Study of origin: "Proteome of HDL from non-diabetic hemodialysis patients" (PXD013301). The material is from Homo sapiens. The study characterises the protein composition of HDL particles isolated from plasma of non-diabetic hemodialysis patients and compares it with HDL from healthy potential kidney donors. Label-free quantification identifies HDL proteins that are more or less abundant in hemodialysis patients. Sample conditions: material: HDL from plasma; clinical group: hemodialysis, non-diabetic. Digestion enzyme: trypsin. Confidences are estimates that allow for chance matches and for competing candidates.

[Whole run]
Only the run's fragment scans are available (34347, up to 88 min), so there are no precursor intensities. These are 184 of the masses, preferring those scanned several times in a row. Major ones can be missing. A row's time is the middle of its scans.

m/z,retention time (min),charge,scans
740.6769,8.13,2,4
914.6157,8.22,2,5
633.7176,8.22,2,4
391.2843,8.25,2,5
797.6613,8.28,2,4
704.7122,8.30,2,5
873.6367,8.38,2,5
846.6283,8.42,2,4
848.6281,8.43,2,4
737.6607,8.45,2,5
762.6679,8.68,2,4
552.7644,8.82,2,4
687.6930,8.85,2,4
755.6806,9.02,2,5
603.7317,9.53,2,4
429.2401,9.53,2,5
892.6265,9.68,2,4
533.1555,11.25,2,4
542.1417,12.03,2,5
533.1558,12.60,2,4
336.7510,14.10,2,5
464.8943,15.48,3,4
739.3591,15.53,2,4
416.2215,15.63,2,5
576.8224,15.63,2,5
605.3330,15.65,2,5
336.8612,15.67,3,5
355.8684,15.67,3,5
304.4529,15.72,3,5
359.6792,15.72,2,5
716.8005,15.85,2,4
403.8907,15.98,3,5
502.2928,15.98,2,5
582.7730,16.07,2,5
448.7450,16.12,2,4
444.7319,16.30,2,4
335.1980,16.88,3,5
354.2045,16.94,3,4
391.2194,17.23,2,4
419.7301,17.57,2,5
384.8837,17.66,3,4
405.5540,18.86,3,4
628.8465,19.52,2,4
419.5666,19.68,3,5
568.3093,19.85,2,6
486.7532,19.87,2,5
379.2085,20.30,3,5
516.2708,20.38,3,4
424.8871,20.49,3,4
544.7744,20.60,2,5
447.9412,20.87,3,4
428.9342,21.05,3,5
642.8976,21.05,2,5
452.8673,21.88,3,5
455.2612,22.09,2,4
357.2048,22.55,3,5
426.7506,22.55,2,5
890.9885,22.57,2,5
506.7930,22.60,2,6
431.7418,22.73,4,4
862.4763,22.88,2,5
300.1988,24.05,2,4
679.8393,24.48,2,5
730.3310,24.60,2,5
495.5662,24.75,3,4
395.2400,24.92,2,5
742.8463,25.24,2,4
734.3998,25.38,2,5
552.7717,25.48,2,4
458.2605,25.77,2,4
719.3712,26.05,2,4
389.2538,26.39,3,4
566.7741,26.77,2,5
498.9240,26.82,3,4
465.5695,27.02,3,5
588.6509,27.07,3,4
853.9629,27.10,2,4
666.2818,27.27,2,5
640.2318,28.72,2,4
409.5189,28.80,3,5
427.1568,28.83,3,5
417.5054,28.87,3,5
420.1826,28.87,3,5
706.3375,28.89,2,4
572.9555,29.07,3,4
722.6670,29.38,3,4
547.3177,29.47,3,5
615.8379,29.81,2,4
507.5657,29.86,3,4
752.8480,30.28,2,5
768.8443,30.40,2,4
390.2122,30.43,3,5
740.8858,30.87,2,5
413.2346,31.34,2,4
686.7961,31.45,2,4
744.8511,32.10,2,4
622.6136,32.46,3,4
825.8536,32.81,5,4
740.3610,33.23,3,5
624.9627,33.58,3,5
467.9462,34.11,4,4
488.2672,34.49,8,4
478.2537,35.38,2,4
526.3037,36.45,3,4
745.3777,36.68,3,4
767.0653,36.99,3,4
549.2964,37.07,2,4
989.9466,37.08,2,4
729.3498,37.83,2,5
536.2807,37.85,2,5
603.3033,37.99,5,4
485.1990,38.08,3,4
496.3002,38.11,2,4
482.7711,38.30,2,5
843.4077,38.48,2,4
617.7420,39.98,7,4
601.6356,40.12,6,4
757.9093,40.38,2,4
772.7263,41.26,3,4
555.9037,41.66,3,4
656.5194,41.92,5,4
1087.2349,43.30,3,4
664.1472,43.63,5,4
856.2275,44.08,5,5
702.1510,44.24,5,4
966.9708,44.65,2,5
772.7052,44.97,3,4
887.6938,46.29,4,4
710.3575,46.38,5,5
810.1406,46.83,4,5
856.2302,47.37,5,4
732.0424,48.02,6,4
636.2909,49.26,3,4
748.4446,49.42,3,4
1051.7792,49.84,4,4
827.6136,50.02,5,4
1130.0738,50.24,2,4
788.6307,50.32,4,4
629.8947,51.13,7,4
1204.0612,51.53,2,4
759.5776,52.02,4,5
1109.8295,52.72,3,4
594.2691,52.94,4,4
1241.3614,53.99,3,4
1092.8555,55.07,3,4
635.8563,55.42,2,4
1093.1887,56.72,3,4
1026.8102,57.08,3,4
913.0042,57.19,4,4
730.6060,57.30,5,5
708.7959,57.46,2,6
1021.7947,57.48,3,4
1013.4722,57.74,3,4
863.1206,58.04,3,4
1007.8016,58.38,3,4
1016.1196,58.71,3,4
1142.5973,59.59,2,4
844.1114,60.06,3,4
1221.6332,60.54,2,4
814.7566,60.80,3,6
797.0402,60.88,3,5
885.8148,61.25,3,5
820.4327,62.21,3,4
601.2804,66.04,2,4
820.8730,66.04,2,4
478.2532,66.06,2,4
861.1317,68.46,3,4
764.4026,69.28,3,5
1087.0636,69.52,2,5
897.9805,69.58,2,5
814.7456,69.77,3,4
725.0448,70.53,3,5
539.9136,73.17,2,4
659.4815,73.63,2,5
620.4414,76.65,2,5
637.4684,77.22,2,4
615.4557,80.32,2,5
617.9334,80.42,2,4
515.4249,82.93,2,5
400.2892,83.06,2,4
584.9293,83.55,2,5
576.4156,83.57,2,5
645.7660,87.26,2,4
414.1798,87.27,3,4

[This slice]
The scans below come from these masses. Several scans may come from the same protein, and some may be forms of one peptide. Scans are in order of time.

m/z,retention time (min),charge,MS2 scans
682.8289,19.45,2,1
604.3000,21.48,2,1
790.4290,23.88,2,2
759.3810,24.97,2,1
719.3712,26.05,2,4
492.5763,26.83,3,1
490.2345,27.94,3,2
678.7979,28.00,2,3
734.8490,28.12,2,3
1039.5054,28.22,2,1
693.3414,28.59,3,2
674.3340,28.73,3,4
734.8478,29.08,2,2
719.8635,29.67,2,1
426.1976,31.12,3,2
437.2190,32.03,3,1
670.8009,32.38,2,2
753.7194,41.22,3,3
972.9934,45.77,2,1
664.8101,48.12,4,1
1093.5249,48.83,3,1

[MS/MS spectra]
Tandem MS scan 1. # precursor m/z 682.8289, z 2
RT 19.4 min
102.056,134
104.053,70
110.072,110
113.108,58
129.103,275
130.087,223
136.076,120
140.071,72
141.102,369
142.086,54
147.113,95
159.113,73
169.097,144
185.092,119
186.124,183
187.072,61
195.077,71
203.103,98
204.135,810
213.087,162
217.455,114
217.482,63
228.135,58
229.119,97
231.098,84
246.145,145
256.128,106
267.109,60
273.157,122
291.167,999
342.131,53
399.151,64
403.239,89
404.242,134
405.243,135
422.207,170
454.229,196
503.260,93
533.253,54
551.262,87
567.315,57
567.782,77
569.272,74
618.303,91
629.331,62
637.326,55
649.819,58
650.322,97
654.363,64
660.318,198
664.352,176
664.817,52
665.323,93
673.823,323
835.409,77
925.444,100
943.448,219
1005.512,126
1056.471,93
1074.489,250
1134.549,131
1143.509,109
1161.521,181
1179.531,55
Interpretation: none found

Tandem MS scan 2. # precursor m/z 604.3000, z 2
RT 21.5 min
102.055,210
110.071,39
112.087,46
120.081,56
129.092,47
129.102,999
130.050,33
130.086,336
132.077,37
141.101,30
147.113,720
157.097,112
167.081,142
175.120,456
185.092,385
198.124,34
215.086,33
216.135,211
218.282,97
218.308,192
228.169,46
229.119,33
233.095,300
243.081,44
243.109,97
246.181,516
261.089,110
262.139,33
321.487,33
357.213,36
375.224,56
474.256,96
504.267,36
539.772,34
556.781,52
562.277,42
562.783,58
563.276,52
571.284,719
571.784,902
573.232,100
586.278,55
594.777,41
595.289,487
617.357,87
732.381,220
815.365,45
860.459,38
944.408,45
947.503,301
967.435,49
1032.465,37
Interpretation: EMSKDLEEVK, probability 99%
Source protein: Apolipoprotein A-I (APOA1, P02647)
Peak annotations: 102.055 (a1), 129.102 (y1-18), 130.086 (y1-17), 147.113 (y1), 198.124 (int(SK-18)), 216.135 (int(SK)), 228.169 (y2-18), 229.119 (int(DL)), 233.095 (a2), 243.081 (b2-18), 246.181 (y2), 261.089 (b2), 357.213 (y3-18), 375.224 (y3), 474.256 (y8(2+)), 504.267 (y4), 539.772 (y9(2+)), 573.232 (b5-18), 595.289 (prec-18(2+)), 617.357 (y5), 732.381 (y6), 815.365 (b7-18), 860.459 (y7), 944.408 (b8-18), 947.503 (y8)

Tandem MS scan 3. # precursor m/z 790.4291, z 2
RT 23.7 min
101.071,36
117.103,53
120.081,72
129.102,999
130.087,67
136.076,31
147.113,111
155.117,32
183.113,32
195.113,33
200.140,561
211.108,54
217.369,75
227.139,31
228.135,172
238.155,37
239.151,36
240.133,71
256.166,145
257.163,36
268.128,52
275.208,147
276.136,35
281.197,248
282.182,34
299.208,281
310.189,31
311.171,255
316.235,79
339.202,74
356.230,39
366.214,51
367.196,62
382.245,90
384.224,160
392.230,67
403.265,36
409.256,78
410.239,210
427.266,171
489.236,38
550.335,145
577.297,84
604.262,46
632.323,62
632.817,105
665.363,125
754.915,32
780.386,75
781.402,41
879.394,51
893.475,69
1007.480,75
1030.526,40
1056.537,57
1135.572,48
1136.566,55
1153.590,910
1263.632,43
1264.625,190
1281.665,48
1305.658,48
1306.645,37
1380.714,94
Interpretation: AKVQPYLDDFQKK, probability 99%
Source protein: Apolipoprotein A-I (APOA1, P02647)
Peak annotations: 101.071 (Imm-Q), 120.081 (Imm-F), 129.102 (y1-18), 130.087 (y1-17), 136.076 (Imm-Y), 147.113 (y1), 183.113 (b2-17), 200.140 (b2), 228.135 (int(VQ)), 257.163 (int(QK)), 275.208 (y2), 276.136 (int(FQ)), 281.197 (b3-18), 282.182 (b3-17), 299.208 (b3), 356.230 (int(KVQ)), 403.265 (y3), 409.256 (b4-18), 410.239 (b4-17), 427.266 (b4), 489.236 (int(PYLD)), 550.335 (y4), 577.297 (y9(2+)), 604.262 (int(PYLDD)), 632.323 (y10-18(2+)), 632.817 (y10-17(2+)), 665.363 (y5), 754.915 (y12(2+)), 780.386 (y6), 893.475 (y7), 1030.526 (b9), 1056.537 (y8), 1135.572 (y9-18), 1136.566 (y9-17), 1153.590 (y9), 1263.632 (y10-18), 1264.625 (y10-17), 1305.658 (b11), 1380.714 (y11)

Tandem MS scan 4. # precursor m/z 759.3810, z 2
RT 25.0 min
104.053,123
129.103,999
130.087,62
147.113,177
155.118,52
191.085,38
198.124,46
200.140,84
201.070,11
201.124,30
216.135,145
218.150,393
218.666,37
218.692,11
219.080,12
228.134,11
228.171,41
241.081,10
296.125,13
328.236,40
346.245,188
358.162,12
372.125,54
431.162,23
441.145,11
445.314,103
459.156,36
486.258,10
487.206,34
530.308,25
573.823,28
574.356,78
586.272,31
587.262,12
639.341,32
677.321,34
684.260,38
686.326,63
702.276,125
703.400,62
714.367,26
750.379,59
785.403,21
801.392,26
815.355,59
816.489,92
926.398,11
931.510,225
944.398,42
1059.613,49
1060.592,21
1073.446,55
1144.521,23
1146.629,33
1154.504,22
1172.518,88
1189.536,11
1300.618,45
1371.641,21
Interpretation: (-17.03)-QEMSKDLEEVKAK, probability 99%
Source protein: Apolipoprotein A-I (APOA1, P02647)
Peak annotations: 104.053 (Imm-M), 129.103 (y1-18), 130.087 (y1-17), 147.113 (y1), 191.085 (int(MS-28)), 198.124 (int(SK-18)), 200.140 (y2-18), 201.070 (int(MS-18)), 201.124 (y2-17), 216.135 (int(SK)), 218.150 (y2), 219.080 (int(MS)), 228.171 (int(VK)), 241.081 (b2), 328.236 (y3-18), 346.245 (y3), 358.162 (int(DLE)), 372.125 (b3), 431.162 (a4), 441.145 (b4-18), 445.314 (y4), 459.156 (b4), 486.258 (int(KDLE)), 487.206 (int(DLEE)), 530.308 (y9(2+)), 573.823 (y10(2+)), 574.356 (y5), 639.341 (y11(2+)), 677.321 (b12-18(2+)), 684.260 (b6-18), 686.326 (b12(2+)), 702.276 (b6), 703.400 (y6), 750.379 (prec-18(2+)), 815.355 (b7), 816.489 (y7), 926.398 (b8-18), 931.510 (y8), 944.398 (b8), 1059.613 (y9), 1073.446 (b9), 1144.521 (a10), 1146.629 (y10), 1154.504 (b10-18), 1172.518 (b10), 1300.618 (b11), 1371.641 (b12)

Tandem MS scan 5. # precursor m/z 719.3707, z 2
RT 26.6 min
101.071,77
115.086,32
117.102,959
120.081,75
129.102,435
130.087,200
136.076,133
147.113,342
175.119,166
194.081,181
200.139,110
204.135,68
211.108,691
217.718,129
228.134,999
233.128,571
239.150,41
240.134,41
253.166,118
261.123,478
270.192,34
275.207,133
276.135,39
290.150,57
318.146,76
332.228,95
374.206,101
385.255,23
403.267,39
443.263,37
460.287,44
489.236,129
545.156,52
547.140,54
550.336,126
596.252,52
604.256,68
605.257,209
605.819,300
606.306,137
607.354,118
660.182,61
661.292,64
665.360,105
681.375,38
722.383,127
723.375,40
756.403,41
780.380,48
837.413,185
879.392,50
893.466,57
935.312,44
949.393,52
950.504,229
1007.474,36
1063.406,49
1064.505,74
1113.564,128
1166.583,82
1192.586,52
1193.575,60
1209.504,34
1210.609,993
Interpretation: VQPYLDD(+57.02)FQKK, probability 35% / VQPYLDDFQK(+57.02)K, probability 25% / VQPYLD(+57.02)DFQKK, probability 10%
Too few site-determining ions to place the modification firmly.
Source protein: Apolipoprotein A-I (APOA1, P02647), if the peptide is right
Peak annotations, assuming the first: 101.071 (Imm-Q), 120.081 (Imm-F), 129.102 (y1-18), 130.087 (y1-17), 136.076 (Imm-Y), 147.113 (y1), 200.139 (a2), 211.108 (b2-17), 228.134 (b2), 233.128 (int(PY-28)), 261.123 (int(PY)), 275.207 (y2), 276.135 (int(FQ)), 374.206 (int(PYL)), 385.255 (y3-18), 403.267 (y3), 489.236 (int(PYLD)), 550.336 (y4), 605.819 (y9(2+)), 722.383 (y5), 837.413 (y6), 950.504 (y7), 1113.564 (y8), 1192.586 (y9-18), 1193.575 (y9-17), 1210.609 (y9)

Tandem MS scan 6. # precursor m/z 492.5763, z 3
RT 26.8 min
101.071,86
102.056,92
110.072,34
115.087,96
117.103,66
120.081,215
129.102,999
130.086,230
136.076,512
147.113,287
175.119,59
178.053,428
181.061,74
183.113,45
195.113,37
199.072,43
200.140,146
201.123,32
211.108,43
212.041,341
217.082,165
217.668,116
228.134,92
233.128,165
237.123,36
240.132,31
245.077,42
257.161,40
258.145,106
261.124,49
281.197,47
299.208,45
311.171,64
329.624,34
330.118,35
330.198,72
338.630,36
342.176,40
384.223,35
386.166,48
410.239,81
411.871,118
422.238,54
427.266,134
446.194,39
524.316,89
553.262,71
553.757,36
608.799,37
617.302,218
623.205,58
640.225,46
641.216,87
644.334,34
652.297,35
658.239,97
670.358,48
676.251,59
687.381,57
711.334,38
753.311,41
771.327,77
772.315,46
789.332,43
Against scan 3, the neutral mass is about 104.14 Da lighter. Recurring here: that scan's b2, b3, b4 and y1. Moved by the same mass: that scan's y6 to 676.251 (y5 here), y7 to 789.332 (y6 here).
Interpretation: AKVQPYLDDFQK and an aluminium ion in place of three protons (+23.958 Da), position not fixed by the fragments, probability 90%
Source protein: Apolipoprotein A-I (APOA1, P02647)
Peak annotations: 101.071 (Imm-Q), 120.081 (Imm-F), 129.102 (y1-18), 130.086 (y1-17), 136.076 (Imm-Y), 147.113 (y1), 183.113 (b2-17), 200.140 (b2), 257.161 (y2-18), 258.145 (y2-17), 281.197 (b3-18), 299.208 (b3), 329.624 (y5-18(2+)), 330.118 (y5-17(2+)), 338.630 (y5(2+)), 386.166 (y6-18(2+)), 410.239 (b4-17), 422.238 (y3), 427.266 (b4), 524.316 (b5), 658.239 (y5-18), 670.358 (b6-17), 676.251 (y5), 687.381 (b6), 771.327 (y6-18), 772.315 (y6-17), 789.332 (y6)

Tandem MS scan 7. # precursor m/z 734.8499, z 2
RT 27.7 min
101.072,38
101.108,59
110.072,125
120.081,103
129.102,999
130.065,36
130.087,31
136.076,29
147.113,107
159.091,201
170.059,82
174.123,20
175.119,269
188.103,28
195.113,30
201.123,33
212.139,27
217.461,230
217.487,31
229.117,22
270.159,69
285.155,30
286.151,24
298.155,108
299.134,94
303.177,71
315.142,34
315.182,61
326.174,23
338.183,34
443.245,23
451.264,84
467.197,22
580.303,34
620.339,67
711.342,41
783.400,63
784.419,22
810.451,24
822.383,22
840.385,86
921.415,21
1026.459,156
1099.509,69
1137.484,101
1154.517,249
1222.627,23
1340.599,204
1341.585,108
Interpretation: KWQE(+57.02)EMELYR, probability 75%
Source protein: Apolipoprotein A-I (APOA1, P02647), if the peptide is right
Peak annotations: 101.072 (Imm-Q), 101.108 (a1), 136.076 (Imm-Y), 159.091 (Imm-W), 175.119 (y1), 298.155 (b2-17), 315.182 (b2), 338.183 (y2), 443.245 (b3), 451.264 (y3), 580.303 (y4), 711.342 (y5), 822.383 (y6-18), 840.385 (y6), 1026.459 (y7), 1137.484 (y8-17), 1154.517 (y8), 1340.599 (y9)

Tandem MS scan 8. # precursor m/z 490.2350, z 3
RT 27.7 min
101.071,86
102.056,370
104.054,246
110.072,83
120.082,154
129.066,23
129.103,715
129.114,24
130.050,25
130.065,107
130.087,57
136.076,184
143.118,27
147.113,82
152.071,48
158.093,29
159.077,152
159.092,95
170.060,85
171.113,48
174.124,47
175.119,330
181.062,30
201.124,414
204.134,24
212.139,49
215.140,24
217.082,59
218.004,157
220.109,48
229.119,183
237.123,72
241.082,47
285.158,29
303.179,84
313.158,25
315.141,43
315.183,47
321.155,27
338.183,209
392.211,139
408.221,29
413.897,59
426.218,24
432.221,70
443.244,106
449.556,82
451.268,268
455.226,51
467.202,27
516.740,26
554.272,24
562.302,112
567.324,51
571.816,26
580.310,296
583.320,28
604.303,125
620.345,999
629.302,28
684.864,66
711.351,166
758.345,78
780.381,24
Interpretation: KWQE(+57.02)EMELYR, probability 50% / KWQEE(+57.02)MELYR, probability 40%
Too few site-determining ions to place the modification firmly.
Source protein: Apolipoprotein A-I (APOA1, P02647)
Peak annotations, assuming the first: 101.071 (Imm-Q), 102.056 (Imm-E), 104.054 (Imm-M), 129.114 (Imm-R), 136.076 (Imm-Y), 158.093 (b2(2+)), 159.092 (Imm-W), 175.119 (y1), 315.183 (b2), 321.155 (y2-17), 338.183 (y2), 426.218 (b3-17), 443.244 (b3), 451.268 (y3), 562.302 (y4-18), 580.310 (y4), 629.302 (b4), 711.351 (y5), 758.345 (b5)

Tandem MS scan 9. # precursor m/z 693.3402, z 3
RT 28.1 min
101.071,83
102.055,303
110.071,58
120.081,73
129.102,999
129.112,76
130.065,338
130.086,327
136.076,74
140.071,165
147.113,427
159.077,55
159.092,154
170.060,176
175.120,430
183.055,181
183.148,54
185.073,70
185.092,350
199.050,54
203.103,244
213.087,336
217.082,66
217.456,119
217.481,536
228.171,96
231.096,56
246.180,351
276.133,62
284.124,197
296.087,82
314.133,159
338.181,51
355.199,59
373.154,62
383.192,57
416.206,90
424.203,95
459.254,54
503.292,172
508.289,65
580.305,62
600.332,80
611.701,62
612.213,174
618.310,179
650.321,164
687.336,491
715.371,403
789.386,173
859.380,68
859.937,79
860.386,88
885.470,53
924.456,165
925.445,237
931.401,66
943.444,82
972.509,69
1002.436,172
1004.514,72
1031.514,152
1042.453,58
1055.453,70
Interpretation: ETEGLRQEMSKDLE(+57.02)EVK, probability 25% / ETEGLRQEMSKDLEE(+57.02)VK, probability 25% / ETEGLRQEMSKD(+57.02)LEEVK, probability 20%
Too few site-determining ions to place the modification firmly.
Source protein: Apolipoprotein A-I (APOA1, P02647), if the peptide is right
Peak annotations, assuming the first: 101.071 (Imm-Q), 102.055 (a1), 129.102 (y1-18), 129.112 (Imm-R), 130.086 (y1-17), 147.113 (y1), 203.103 (a2), 213.087 (b2-18), 228.171 (y2-18), 231.096 (b2), 246.180 (y2), 459.254 (y7(2+)), 650.321 (y16(3+)), 687.336 (prec-18(3+)), 789.386 (y6), 859.937 (y14(2+)), 924.456 (y15(2+)), 925.445 (b8-18), 943.444 (b8), 1004.514 (y8)

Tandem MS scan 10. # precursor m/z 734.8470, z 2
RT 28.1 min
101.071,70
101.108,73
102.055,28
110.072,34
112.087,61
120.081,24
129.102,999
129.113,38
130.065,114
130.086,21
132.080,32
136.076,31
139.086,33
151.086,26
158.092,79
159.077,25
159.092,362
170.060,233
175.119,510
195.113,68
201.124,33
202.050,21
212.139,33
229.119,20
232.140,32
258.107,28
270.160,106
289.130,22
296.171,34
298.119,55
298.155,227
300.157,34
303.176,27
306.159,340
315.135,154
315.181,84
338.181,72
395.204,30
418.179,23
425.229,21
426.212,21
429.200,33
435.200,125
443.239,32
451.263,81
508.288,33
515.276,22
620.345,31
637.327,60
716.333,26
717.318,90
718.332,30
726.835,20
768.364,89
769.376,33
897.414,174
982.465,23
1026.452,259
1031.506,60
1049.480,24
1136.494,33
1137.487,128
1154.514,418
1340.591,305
Interpretation: KWQEEME(+57.02)LYR, probability 70%
Source protein: Apolipoprotein A-I (APOA1, P02647), if the peptide is right
Peak annotations: 101.071 (Imm-Q), 101.108 (a1), 102.055 (Imm-E), 112.087 (Imm-R-17), 129.113 (Imm-R), 136.076 (Imm-Y), 158.092 (y1-17), 159.092 (Imm-W), 175.119 (y1), 258.107 (int(QE)), 298.155 (b2-17), 300.157 (int(E(+57.02)L)), 315.181 (b2), 338.181 (y2), 425.229 (b3-18), 426.212 (b3-17), 443.239 (b3), 451.263 (y3), 637.327 (y4), 768.364 (y5), 897.414 (y6), 1026.452 (y7), 1136.494 (y8-18), 1137.487 (y8-17), 1154.514 (y8), 1340.591 (y9)

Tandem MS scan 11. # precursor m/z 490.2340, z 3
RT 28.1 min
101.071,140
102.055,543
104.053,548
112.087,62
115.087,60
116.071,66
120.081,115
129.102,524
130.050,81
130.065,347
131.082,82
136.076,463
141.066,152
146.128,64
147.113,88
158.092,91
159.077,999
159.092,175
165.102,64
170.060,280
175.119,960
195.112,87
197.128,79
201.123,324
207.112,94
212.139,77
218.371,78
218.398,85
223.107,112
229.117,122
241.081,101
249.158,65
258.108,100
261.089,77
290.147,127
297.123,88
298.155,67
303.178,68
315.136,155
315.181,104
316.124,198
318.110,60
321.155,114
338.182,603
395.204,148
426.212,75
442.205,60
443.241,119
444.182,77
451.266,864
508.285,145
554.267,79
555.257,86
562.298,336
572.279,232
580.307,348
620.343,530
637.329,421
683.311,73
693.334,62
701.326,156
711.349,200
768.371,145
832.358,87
Interpretation: KWQEEME(+57.02)LYR, probability 45% / KWQEEM(+57.02)ELYR, probability 25%
Too few site-determining ions to place the modification firmly.
Source protein: Apolipoprotein A-I (APOA1, P02647), if the peptide is right
Peak annotations, assuming the first: 101.071 (Imm-Q), 102.055 (Imm-E), 104.053 (Imm-M), 112.087 (Imm-R-17), 136.076 (Imm-Y), 158.092 (b2(2+)), 159.092 (Imm-W), 175.119 (y1), 258.108 (int(QE)), 261.089 (int(EM)), 298.155 (b2-17), 315.181 (b2), 318.110 (int(ME(+57.02))), 321.155 (y2-17), 338.182 (y2), 426.212 (b3-17), 443.241 (b3), 451.266 (y3), 554.267 (b4-18), 555.257 (b4-17), 572.279 (b4), 637.329 (y4), 683.311 (b5-18), 701.326 (b5), 768.371 (y5), 832.358 (b6)

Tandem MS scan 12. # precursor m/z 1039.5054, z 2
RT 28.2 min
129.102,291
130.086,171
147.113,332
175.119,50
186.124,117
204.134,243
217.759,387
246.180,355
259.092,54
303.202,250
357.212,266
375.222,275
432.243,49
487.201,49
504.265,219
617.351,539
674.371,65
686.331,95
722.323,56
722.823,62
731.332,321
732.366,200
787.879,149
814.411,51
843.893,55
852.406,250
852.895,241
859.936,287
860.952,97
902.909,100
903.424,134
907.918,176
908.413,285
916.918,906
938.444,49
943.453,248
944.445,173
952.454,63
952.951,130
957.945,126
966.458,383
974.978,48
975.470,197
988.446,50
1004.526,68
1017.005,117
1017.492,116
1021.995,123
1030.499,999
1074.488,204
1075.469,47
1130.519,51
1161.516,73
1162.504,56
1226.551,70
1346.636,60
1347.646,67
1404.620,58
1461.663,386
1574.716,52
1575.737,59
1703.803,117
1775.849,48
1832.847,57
Compared with scan 2, the neutral mass is about 870.41 Da heavier. The peaks in common include that scan's y1, y2, y3, y4, y5 and y6. Moved by the same mass, divided by the ion's charge: scan 2's y9(2+) to 974.978 (y16(2+) here).
Interpretation: ETEGLRQEMSK(+57.02)DLEEVK, probability 90%
Source protein: Apolipoprotein A-I (APOA1, P02647)
Peak annotations: 129.102 (y1-18), 130.086 (y1-17), 147.113 (y1), 246.180 (y2), 259.092 (int(EE)), 357.212 (y3-18), 375.222 (y3), 487.201 (int(DLEE)), 504.265 (y4), 617.351 (y5), 722.323 (b12-18(2+)), 722.823 (b12-17(2+)), 731.332 (b12(2+)), 732.366 (y6), 787.879 (b13(2+)), 814.411 (b7), 843.893 (b14-17(2+)), 852.406 (b14(2+)), 859.936 (y14(2+)), 907.918 (b15-18(2+)), 908.413 (b15-17(2+)), 916.918 (b15(2+)), 943.453 (b8), 957.945 (b16-17(2+)), 966.458 (b16(2+)), 974.978 (y16(2+)), 1004.526 (y8), 1030.499 (prec-18(2+)), 1074.488 (b9), 1161.516 (b10), 1346.636 (b11), 1347.646 (b11+i), 1461.663 (b12), 1574.716 (b13), 1703.803 (b14), 1832.847 (b15)

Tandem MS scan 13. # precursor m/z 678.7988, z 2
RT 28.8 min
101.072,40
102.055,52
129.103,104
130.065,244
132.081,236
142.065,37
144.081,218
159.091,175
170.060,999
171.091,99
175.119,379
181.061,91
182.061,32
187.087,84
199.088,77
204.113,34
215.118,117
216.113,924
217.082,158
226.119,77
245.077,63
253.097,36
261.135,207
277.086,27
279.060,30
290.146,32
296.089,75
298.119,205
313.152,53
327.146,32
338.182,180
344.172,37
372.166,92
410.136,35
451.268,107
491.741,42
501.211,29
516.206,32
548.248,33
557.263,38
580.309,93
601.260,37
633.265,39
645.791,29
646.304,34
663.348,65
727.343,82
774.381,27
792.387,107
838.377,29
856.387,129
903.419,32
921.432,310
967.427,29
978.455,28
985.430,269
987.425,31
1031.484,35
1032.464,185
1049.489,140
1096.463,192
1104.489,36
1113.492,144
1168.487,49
Interpretation: no reliable match

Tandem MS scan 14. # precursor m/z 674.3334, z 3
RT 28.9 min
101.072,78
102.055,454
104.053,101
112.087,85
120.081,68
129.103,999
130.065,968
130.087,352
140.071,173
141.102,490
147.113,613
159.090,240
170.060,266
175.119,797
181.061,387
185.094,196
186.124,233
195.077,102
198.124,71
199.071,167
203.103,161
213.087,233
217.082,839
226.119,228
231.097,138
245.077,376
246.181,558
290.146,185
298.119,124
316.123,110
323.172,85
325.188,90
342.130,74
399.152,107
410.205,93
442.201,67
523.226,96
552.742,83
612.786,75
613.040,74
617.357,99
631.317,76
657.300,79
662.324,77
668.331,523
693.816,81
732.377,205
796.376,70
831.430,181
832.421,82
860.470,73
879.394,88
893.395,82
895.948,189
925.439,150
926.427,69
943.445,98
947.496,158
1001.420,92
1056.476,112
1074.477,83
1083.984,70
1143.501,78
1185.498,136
Against scan 12, this peptide measures about 57.02 Da lighter. The peaks in common include scan 12's b8, b9, y1, y2, y5 and y6. Shifted by that mass, divided by the ion's charge: scan 12's y8 to 947.496, y14(2+) to 831.430.
Interpretation: ETEGLRQEMSKDLEEVK, probability 99%
Source protein: Apolipoprotein A-I (APOA1, P02647)
Peak annotations: 101.072 (Imm-Q), 102.055 (a1), 104.053 (Imm-M), 112.087 (Imm-R-17), 129.103 (y1-18), 130.087 (y1-17), 147.113 (y1), 203.103 (a2), 213.087 (b2-18), 231.097 (b2), 246.181 (y2), 342.130 (b3-18), 399.152 (b4-18), 617.357 (y5), 631.317 (y16(3+)), 668.331 (y11(2+)), 693.816 (b12-18(2+)), 732.377 (y6), 831.430 (y14(2+)), 860.470 (y7), 879.394 (b15-18(2+)), 895.948 (y15(2+)), 925.439 (b8-18), 926.427 (b8-17), 943.445 (b8), 947.496 (y8), 1056.476 (b9-18), 1074.477 (b9), 1143.501 (b10-18)

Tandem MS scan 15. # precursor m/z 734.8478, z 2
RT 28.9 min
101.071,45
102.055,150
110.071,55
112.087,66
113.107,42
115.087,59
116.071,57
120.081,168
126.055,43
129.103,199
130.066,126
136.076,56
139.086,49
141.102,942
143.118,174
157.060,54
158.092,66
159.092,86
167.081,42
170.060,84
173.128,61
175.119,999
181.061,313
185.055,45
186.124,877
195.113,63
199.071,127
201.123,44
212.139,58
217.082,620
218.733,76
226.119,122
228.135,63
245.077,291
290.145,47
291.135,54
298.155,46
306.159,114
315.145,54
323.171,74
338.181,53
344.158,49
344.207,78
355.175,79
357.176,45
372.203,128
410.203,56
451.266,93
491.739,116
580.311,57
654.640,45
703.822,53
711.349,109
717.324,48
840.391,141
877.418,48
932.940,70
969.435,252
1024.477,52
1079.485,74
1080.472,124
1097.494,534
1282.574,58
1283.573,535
Interpretation: (+57.02)-KWQEEMELYR, probability 70% / K(+57.02)WQEEMELYR, probability 20%
Too few site-determining ions to place the modification firmly.
Source protein: Apolipoprotein A-I (APOA1, P02647)
Peak annotations, assuming the first: 101.071 (Imm-Q), 102.055 (Imm-E), 112.087 (Imm-R-17), 136.076 (Imm-Y), 158.092 (y1-17), 159.092 (Imm-W), 175.119 (y1), 186.124 (b1), 315.145 (int(WQ)), 338.181 (y2), 344.207 (a2), 355.175 (b2-17), 372.203 (b2), 451.266 (y3), 580.311 (y4), 711.349 (y5), 840.391 (y6), 969.435 (y7), 1079.485 (y8-18), 1080.472 (y8-17), 1097.494 (y8), 1283.573 (y9)

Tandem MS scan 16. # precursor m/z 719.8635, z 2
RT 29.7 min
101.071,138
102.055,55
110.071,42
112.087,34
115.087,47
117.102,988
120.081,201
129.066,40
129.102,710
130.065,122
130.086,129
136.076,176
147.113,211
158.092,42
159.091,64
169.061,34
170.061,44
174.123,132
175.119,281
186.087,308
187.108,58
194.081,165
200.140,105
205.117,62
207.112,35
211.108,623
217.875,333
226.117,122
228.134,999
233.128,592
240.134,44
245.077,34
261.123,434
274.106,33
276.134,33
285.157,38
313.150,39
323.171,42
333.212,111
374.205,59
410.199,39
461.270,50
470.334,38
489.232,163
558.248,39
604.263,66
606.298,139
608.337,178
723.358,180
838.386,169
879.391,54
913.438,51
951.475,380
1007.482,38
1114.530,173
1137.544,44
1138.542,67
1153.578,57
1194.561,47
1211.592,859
Interpretation: VQPYLDDFQK(+58.01)K, probability 75%
Source protein: Apolipoprotein A-I (APOA1, P02647), if the peptide is right
Peak annotations: 101.071 (Imm-Q), 120.081 (Imm-F), 129.102 (y1-18), 130.086 (y1-17), 136.076 (Imm-Y), 147.113 (y1), 200.140 (a2), 211.108 (b2-17), 226.117 (int(QP)), 228.134 (b2), 233.128 (int(PY-28)), 261.123 (int(PY)), 276.134 (int(FQ)), 333.212 (y2), 374.205 (int(PYL)), 461.270 (y3), 489.232 (int(PYLD)), 604.263 (int(PYLDD)), 606.298 (y9(2+)), 608.337 (y4), 723.358 (y5), 838.386 (y6), 951.475 (y7), 1114.530 (y8), 1194.561 (y9-17), 1211.592 (y9)

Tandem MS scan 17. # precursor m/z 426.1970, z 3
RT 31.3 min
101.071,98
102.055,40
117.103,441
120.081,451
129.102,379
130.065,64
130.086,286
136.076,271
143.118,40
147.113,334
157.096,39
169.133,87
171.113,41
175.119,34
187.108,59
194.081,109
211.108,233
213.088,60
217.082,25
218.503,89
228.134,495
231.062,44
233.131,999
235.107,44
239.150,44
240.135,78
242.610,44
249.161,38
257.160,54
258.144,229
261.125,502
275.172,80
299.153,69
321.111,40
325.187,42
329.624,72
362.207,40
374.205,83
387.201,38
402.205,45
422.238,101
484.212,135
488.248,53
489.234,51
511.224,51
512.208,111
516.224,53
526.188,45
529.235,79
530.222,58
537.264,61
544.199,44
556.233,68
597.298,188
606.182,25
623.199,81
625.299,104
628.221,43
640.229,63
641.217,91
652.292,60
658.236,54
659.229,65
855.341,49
Interpretation: no peptide assigned

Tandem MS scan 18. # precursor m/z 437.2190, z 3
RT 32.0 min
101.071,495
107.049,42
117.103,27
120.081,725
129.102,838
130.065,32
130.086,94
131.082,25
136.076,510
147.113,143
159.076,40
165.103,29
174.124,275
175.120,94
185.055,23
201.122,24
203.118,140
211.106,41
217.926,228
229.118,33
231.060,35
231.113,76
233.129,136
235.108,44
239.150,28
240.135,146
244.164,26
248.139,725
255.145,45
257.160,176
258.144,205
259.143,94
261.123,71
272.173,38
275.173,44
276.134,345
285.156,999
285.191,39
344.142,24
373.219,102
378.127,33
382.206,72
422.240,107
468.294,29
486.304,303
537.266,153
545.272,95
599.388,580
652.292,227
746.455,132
Interpretation: (+57.02)-VQPYLDDFQK, probability 75%
Source protein: Apolipoprotein A-I (APOA1, P02647), if the peptide is right
Peak annotations: 101.071 (Imm-Q), 120.081 (Imm-F), 129.102 (a1), 130.086 (y1-17), 136.076 (Imm-Y), 147.113 (y1), 201.122 (int(LD-28)), 229.118 (int(LD)), 231.060 (int(DD)), 233.129 (int(PY-28)), 248.139 (int(FQ-28)), 257.160 (a2), 258.144 (y2-17), 261.123 (int(PY)), 275.173 (y2), 276.134 (int(FQ)), 285.156 (b2), 344.142 (int(LDD)), 378.127 (int(DDF)), 382.206 (b3), 422.240 (y3), 537.266 (y4), 545.272 (b4), 652.292 (y5)

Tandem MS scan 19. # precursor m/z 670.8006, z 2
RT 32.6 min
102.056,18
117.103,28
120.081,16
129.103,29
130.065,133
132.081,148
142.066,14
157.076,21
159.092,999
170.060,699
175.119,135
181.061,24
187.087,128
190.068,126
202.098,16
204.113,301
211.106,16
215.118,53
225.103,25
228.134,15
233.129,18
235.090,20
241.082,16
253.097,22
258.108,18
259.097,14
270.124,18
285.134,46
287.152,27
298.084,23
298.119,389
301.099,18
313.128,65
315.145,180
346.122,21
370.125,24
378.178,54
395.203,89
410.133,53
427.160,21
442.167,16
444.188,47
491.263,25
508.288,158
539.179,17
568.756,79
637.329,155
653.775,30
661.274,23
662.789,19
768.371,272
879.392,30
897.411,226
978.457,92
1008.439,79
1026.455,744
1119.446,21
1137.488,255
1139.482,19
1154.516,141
Interpretation: none found

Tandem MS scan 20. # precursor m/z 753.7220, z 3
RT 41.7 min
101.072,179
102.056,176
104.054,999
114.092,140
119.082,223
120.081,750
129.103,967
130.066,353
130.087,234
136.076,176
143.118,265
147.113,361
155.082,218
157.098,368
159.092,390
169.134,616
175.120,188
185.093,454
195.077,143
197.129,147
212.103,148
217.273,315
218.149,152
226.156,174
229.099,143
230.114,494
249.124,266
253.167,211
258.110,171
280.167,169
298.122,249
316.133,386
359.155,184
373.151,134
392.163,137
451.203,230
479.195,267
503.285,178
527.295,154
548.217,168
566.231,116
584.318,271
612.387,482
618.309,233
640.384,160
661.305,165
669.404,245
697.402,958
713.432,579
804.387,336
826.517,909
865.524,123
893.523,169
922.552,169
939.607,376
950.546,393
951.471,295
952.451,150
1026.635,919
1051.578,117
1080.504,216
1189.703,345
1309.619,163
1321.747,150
Interpretation: LRE(+57.02)QLGPVTQEFWDNLEK, probability 25% / (+57.02)-LREQLGPVTQEFWDNLEK, probability 15%
Too few site-determining ions to place the modification firmly.
Source protein: Apolipoprotein A-I (APOA1, P02647), if the peptide is right
Peak annotations, assuming the first: 101.072 (Imm-Q), 102.056 (Imm-E), 120.081 (Imm-F), 129.103 (y1-18), 130.087 (y1-17), 147.113 (y1), 159.092 (Imm-W), 253.167 (b2-17), 359.155 (int(TQE)), 503.285 (y4), 584.318 (b4), 618.309 (y5), 669.404 (a5), 697.402 (b5), 804.387 (y6), 922.552 (a8), 950.546 (b8), 1080.504 (y8), 1309.619 (y10)

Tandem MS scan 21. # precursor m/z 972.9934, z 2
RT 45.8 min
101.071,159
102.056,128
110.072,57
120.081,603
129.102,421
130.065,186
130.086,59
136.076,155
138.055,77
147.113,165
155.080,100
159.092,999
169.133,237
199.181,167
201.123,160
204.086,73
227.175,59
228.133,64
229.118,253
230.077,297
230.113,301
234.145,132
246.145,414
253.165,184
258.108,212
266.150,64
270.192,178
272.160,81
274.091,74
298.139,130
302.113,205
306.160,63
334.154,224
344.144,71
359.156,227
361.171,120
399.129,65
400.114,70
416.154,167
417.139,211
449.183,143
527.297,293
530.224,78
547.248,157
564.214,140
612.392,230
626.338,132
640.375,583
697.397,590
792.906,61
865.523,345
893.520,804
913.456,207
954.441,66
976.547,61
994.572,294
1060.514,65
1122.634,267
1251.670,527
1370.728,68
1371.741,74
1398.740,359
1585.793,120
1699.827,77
Interpretation: LREQLGPVTQEFWDNL, probability 99%
Source protein: Apolipoprotein A-I (APOA1, P02647)
Peak annotations: 101.071 (Imm-Q), 102.056 (Imm-E), 120.081 (Imm-F), 155.080 (int(GP)), 159.092 (Imm-W), 201.123 (int(VT)), 228.133 (y2-18), 229.118 (y2-17), 230.077 (int(DN)), 230.113 (int(TQ)), 246.145 (y2), 253.165 (b2-17), 258.108 (int(EQ)), 270.192 (b2), 302.113 (int(WD)), 306.160 (int(FW-28)), 334.154 (int(FW)), 344.144 (y3-17), 359.156 (int(TQE)), 361.171 (y3), 416.154 (int(WDN)), 449.183 (int(FWD)), 527.297 (b4), 530.224 (y4-17), 547.248 (y4), 626.338 (b11(2+)), 640.375 (b5), 697.397 (b6), 792.906 (b13(2+)), 865.523 (a8), 893.520 (b8), 976.547 (b9-18), 994.572 (b9), 1122.634 (b10), 1251.670 (b11), 1398.740 (b12), 1699.827 (b14)

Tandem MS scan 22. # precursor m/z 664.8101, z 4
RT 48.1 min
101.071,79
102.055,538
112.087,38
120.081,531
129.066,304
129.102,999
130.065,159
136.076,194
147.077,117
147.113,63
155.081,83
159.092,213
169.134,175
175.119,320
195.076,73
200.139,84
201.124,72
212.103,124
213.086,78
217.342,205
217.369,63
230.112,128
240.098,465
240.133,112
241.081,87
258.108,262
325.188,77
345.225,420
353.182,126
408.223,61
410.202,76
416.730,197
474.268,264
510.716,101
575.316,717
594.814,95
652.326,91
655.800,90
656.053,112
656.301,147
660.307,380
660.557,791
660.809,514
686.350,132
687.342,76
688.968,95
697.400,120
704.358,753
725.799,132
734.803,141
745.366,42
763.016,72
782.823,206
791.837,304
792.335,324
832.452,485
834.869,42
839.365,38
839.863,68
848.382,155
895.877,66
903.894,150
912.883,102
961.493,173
Interpretation: EQLGPVTQEFWDNLEKETEGLR and a calcium ion in place of two protons (+37.947 Da), position not fixed by the fragments, probability 90%
Source protein: Apolipoprotein A-I (APOA1, P02647)
Peak annotations: 101.071 (Imm-Q), 102.055 (a1), 112.087 (Imm-R-17), 120.081 (Imm-F), 155.081 (int(GP)), 159.092 (Imm-W), 175.119 (y1), 201.124 (int(VT)), 230.112 (a2), 240.098 (b2-18), 241.081 (b2-17), 258.108 (b2), 345.225 (y3), 353.182 (b3-18), 410.202 (b4-18), 416.730 (y7(2+)), 474.268 (y4), 575.316 (y5), 594.814 (y10(2+)), 652.326 (y11(2+)), 660.307 (prec-18(4+)), 660.557 (prec-17(4+)), 660.809 (prec-17(4+)+i), 686.350 (y6-18), 704.358 (y6), 745.366 (y12(2+)), 832.452 (y7), 961.493 (y8)

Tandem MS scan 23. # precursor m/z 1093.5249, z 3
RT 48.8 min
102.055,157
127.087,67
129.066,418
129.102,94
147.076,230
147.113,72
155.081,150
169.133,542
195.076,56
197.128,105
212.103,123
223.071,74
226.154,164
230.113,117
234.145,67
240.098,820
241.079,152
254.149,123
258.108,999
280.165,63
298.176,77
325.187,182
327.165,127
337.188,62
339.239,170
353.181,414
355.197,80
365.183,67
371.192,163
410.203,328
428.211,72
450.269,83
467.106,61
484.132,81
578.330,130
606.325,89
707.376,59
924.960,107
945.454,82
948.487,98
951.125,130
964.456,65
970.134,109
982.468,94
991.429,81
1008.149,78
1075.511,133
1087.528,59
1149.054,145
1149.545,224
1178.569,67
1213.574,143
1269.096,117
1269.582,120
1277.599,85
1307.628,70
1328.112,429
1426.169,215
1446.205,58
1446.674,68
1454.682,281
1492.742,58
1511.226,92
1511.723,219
Interpretation: EQLGPVTQEFWDNLEK(+57.02)ETEGLRQEMSK, probability 80%
Source protein: Apolipoprotein A-I (APOA1, P02647), if the peptide is right
Peak annotations: 102.055 (a1), 127.087 (int(GP-28)), 129.102 (y1-18), 147.113 (y1), 155.081 (int(GP)), 169.133 (int(PV-28)), 197.128 (int(PV)), 230.113 (a2), 234.145 (y2), 240.098 (b2-18), 241.079 (b2-17), 254.149 (int(GPV)), 258.108 (b2), 280.165 (int(PVT-18)), 298.176 (int(PVT)), 353.181 (b3-18), 355.197 (int(GPVT)), 365.183 (y3), 371.192 (b3), 410.203 (b4-18), 428.211 (b4), 606.325 (b6-18), 707.376 (b7-18), 924.960 (y15(2+)), 948.487 (y8), 964.456 (b9-18), 970.134 (y24(3+)), 982.468 (b9), 1075.511 (y17(2+)), 1087.528 (prec-18(3+)), 1149.054 (y18(2+)), 1178.569 (y10), 1213.574 (y19(2+)), 1269.096 (y20-17(2+)), 1277.599 (y20(2+)), 1307.628 (y11), 1328.112 (y21(2+)), 1426.169 (y23(2+)), 1446.205 (y24-17(2+)), 1454.682 (y24(2+)), 1492.742 (y12), 1511.226 (y25(2+)), 1511.723 (y25(2+)+i)

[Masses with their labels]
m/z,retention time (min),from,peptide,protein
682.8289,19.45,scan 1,unassigned,-
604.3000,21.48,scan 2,EMSKDLEEVK,APOA1
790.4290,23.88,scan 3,AKVQPYLDDFQKK,APOA1
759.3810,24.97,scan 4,(-17.03)-QEMSKDLEEVKAK,APOA1
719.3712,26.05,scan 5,VQPYLDD(+57.02)FQKK (only a guess),"APOA1, if the peptide is right"
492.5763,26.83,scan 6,"AKVQPYLDDFQK, carrying an aluminium ion in place of three protons (+23.958 Da) at an undetermined site",APOA1
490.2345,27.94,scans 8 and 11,KWQE(+57.02)EMELYR (site uncertain),APOA1
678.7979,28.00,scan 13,unassigned,-
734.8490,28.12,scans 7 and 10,KWQE(+57.02)EMELYR (uncertain),"APOA1, if the peptide is right"
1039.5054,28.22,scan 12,ETEGLRQEMSK(+57.02)DLEEVK,APOA1
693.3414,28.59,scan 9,ETEGLRQEMSKDLE(+57.02)EVK (only a guess),"APOA1, if the peptide is right"
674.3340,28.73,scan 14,ETEGLRQEMSKDLEEVK,APOA1
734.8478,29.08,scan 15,(+57.02)-KWQEEMELYR (site uncertain),APOA1
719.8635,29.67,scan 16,VQPYLDDFQK(+58.01)K (uncertain),"APOA1, if the peptide is right"
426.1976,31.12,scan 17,unassigned,-
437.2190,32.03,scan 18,(+57.02)-VQPYLDDFQK (uncertain),"APOA1, if the peptide is right"
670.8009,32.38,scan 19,unassigned,-
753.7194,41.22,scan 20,LRE(+57.02)QLGPVTQEFWDNLEK (only a guess),"APOA1, if the peptide is right"
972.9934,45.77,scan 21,LREQLGPVTQEFWDNL,APOA1
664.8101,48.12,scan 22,EQLGPVTQEFWDNLEKETEGLR + a calcium ion in place of two protons (+37.947 Da) (site open),APOA1
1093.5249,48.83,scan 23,EQLGPVTQEFWDNLEK(+57.02)ETEGLRQEMSK (uncertain),"APOA1, if the peptide is right"

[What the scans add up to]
- Scans 2, 3, 4, 6, 8, 12, 14, 15, 21 and 22: 8 peptides of Apolipoprotein A-I (APOA1, P02647). These scans cover residues 84-140 of its 267 residues. Scans 5, 7, 9, 10, 11, 16, 18, 20 and 23 may belong here too.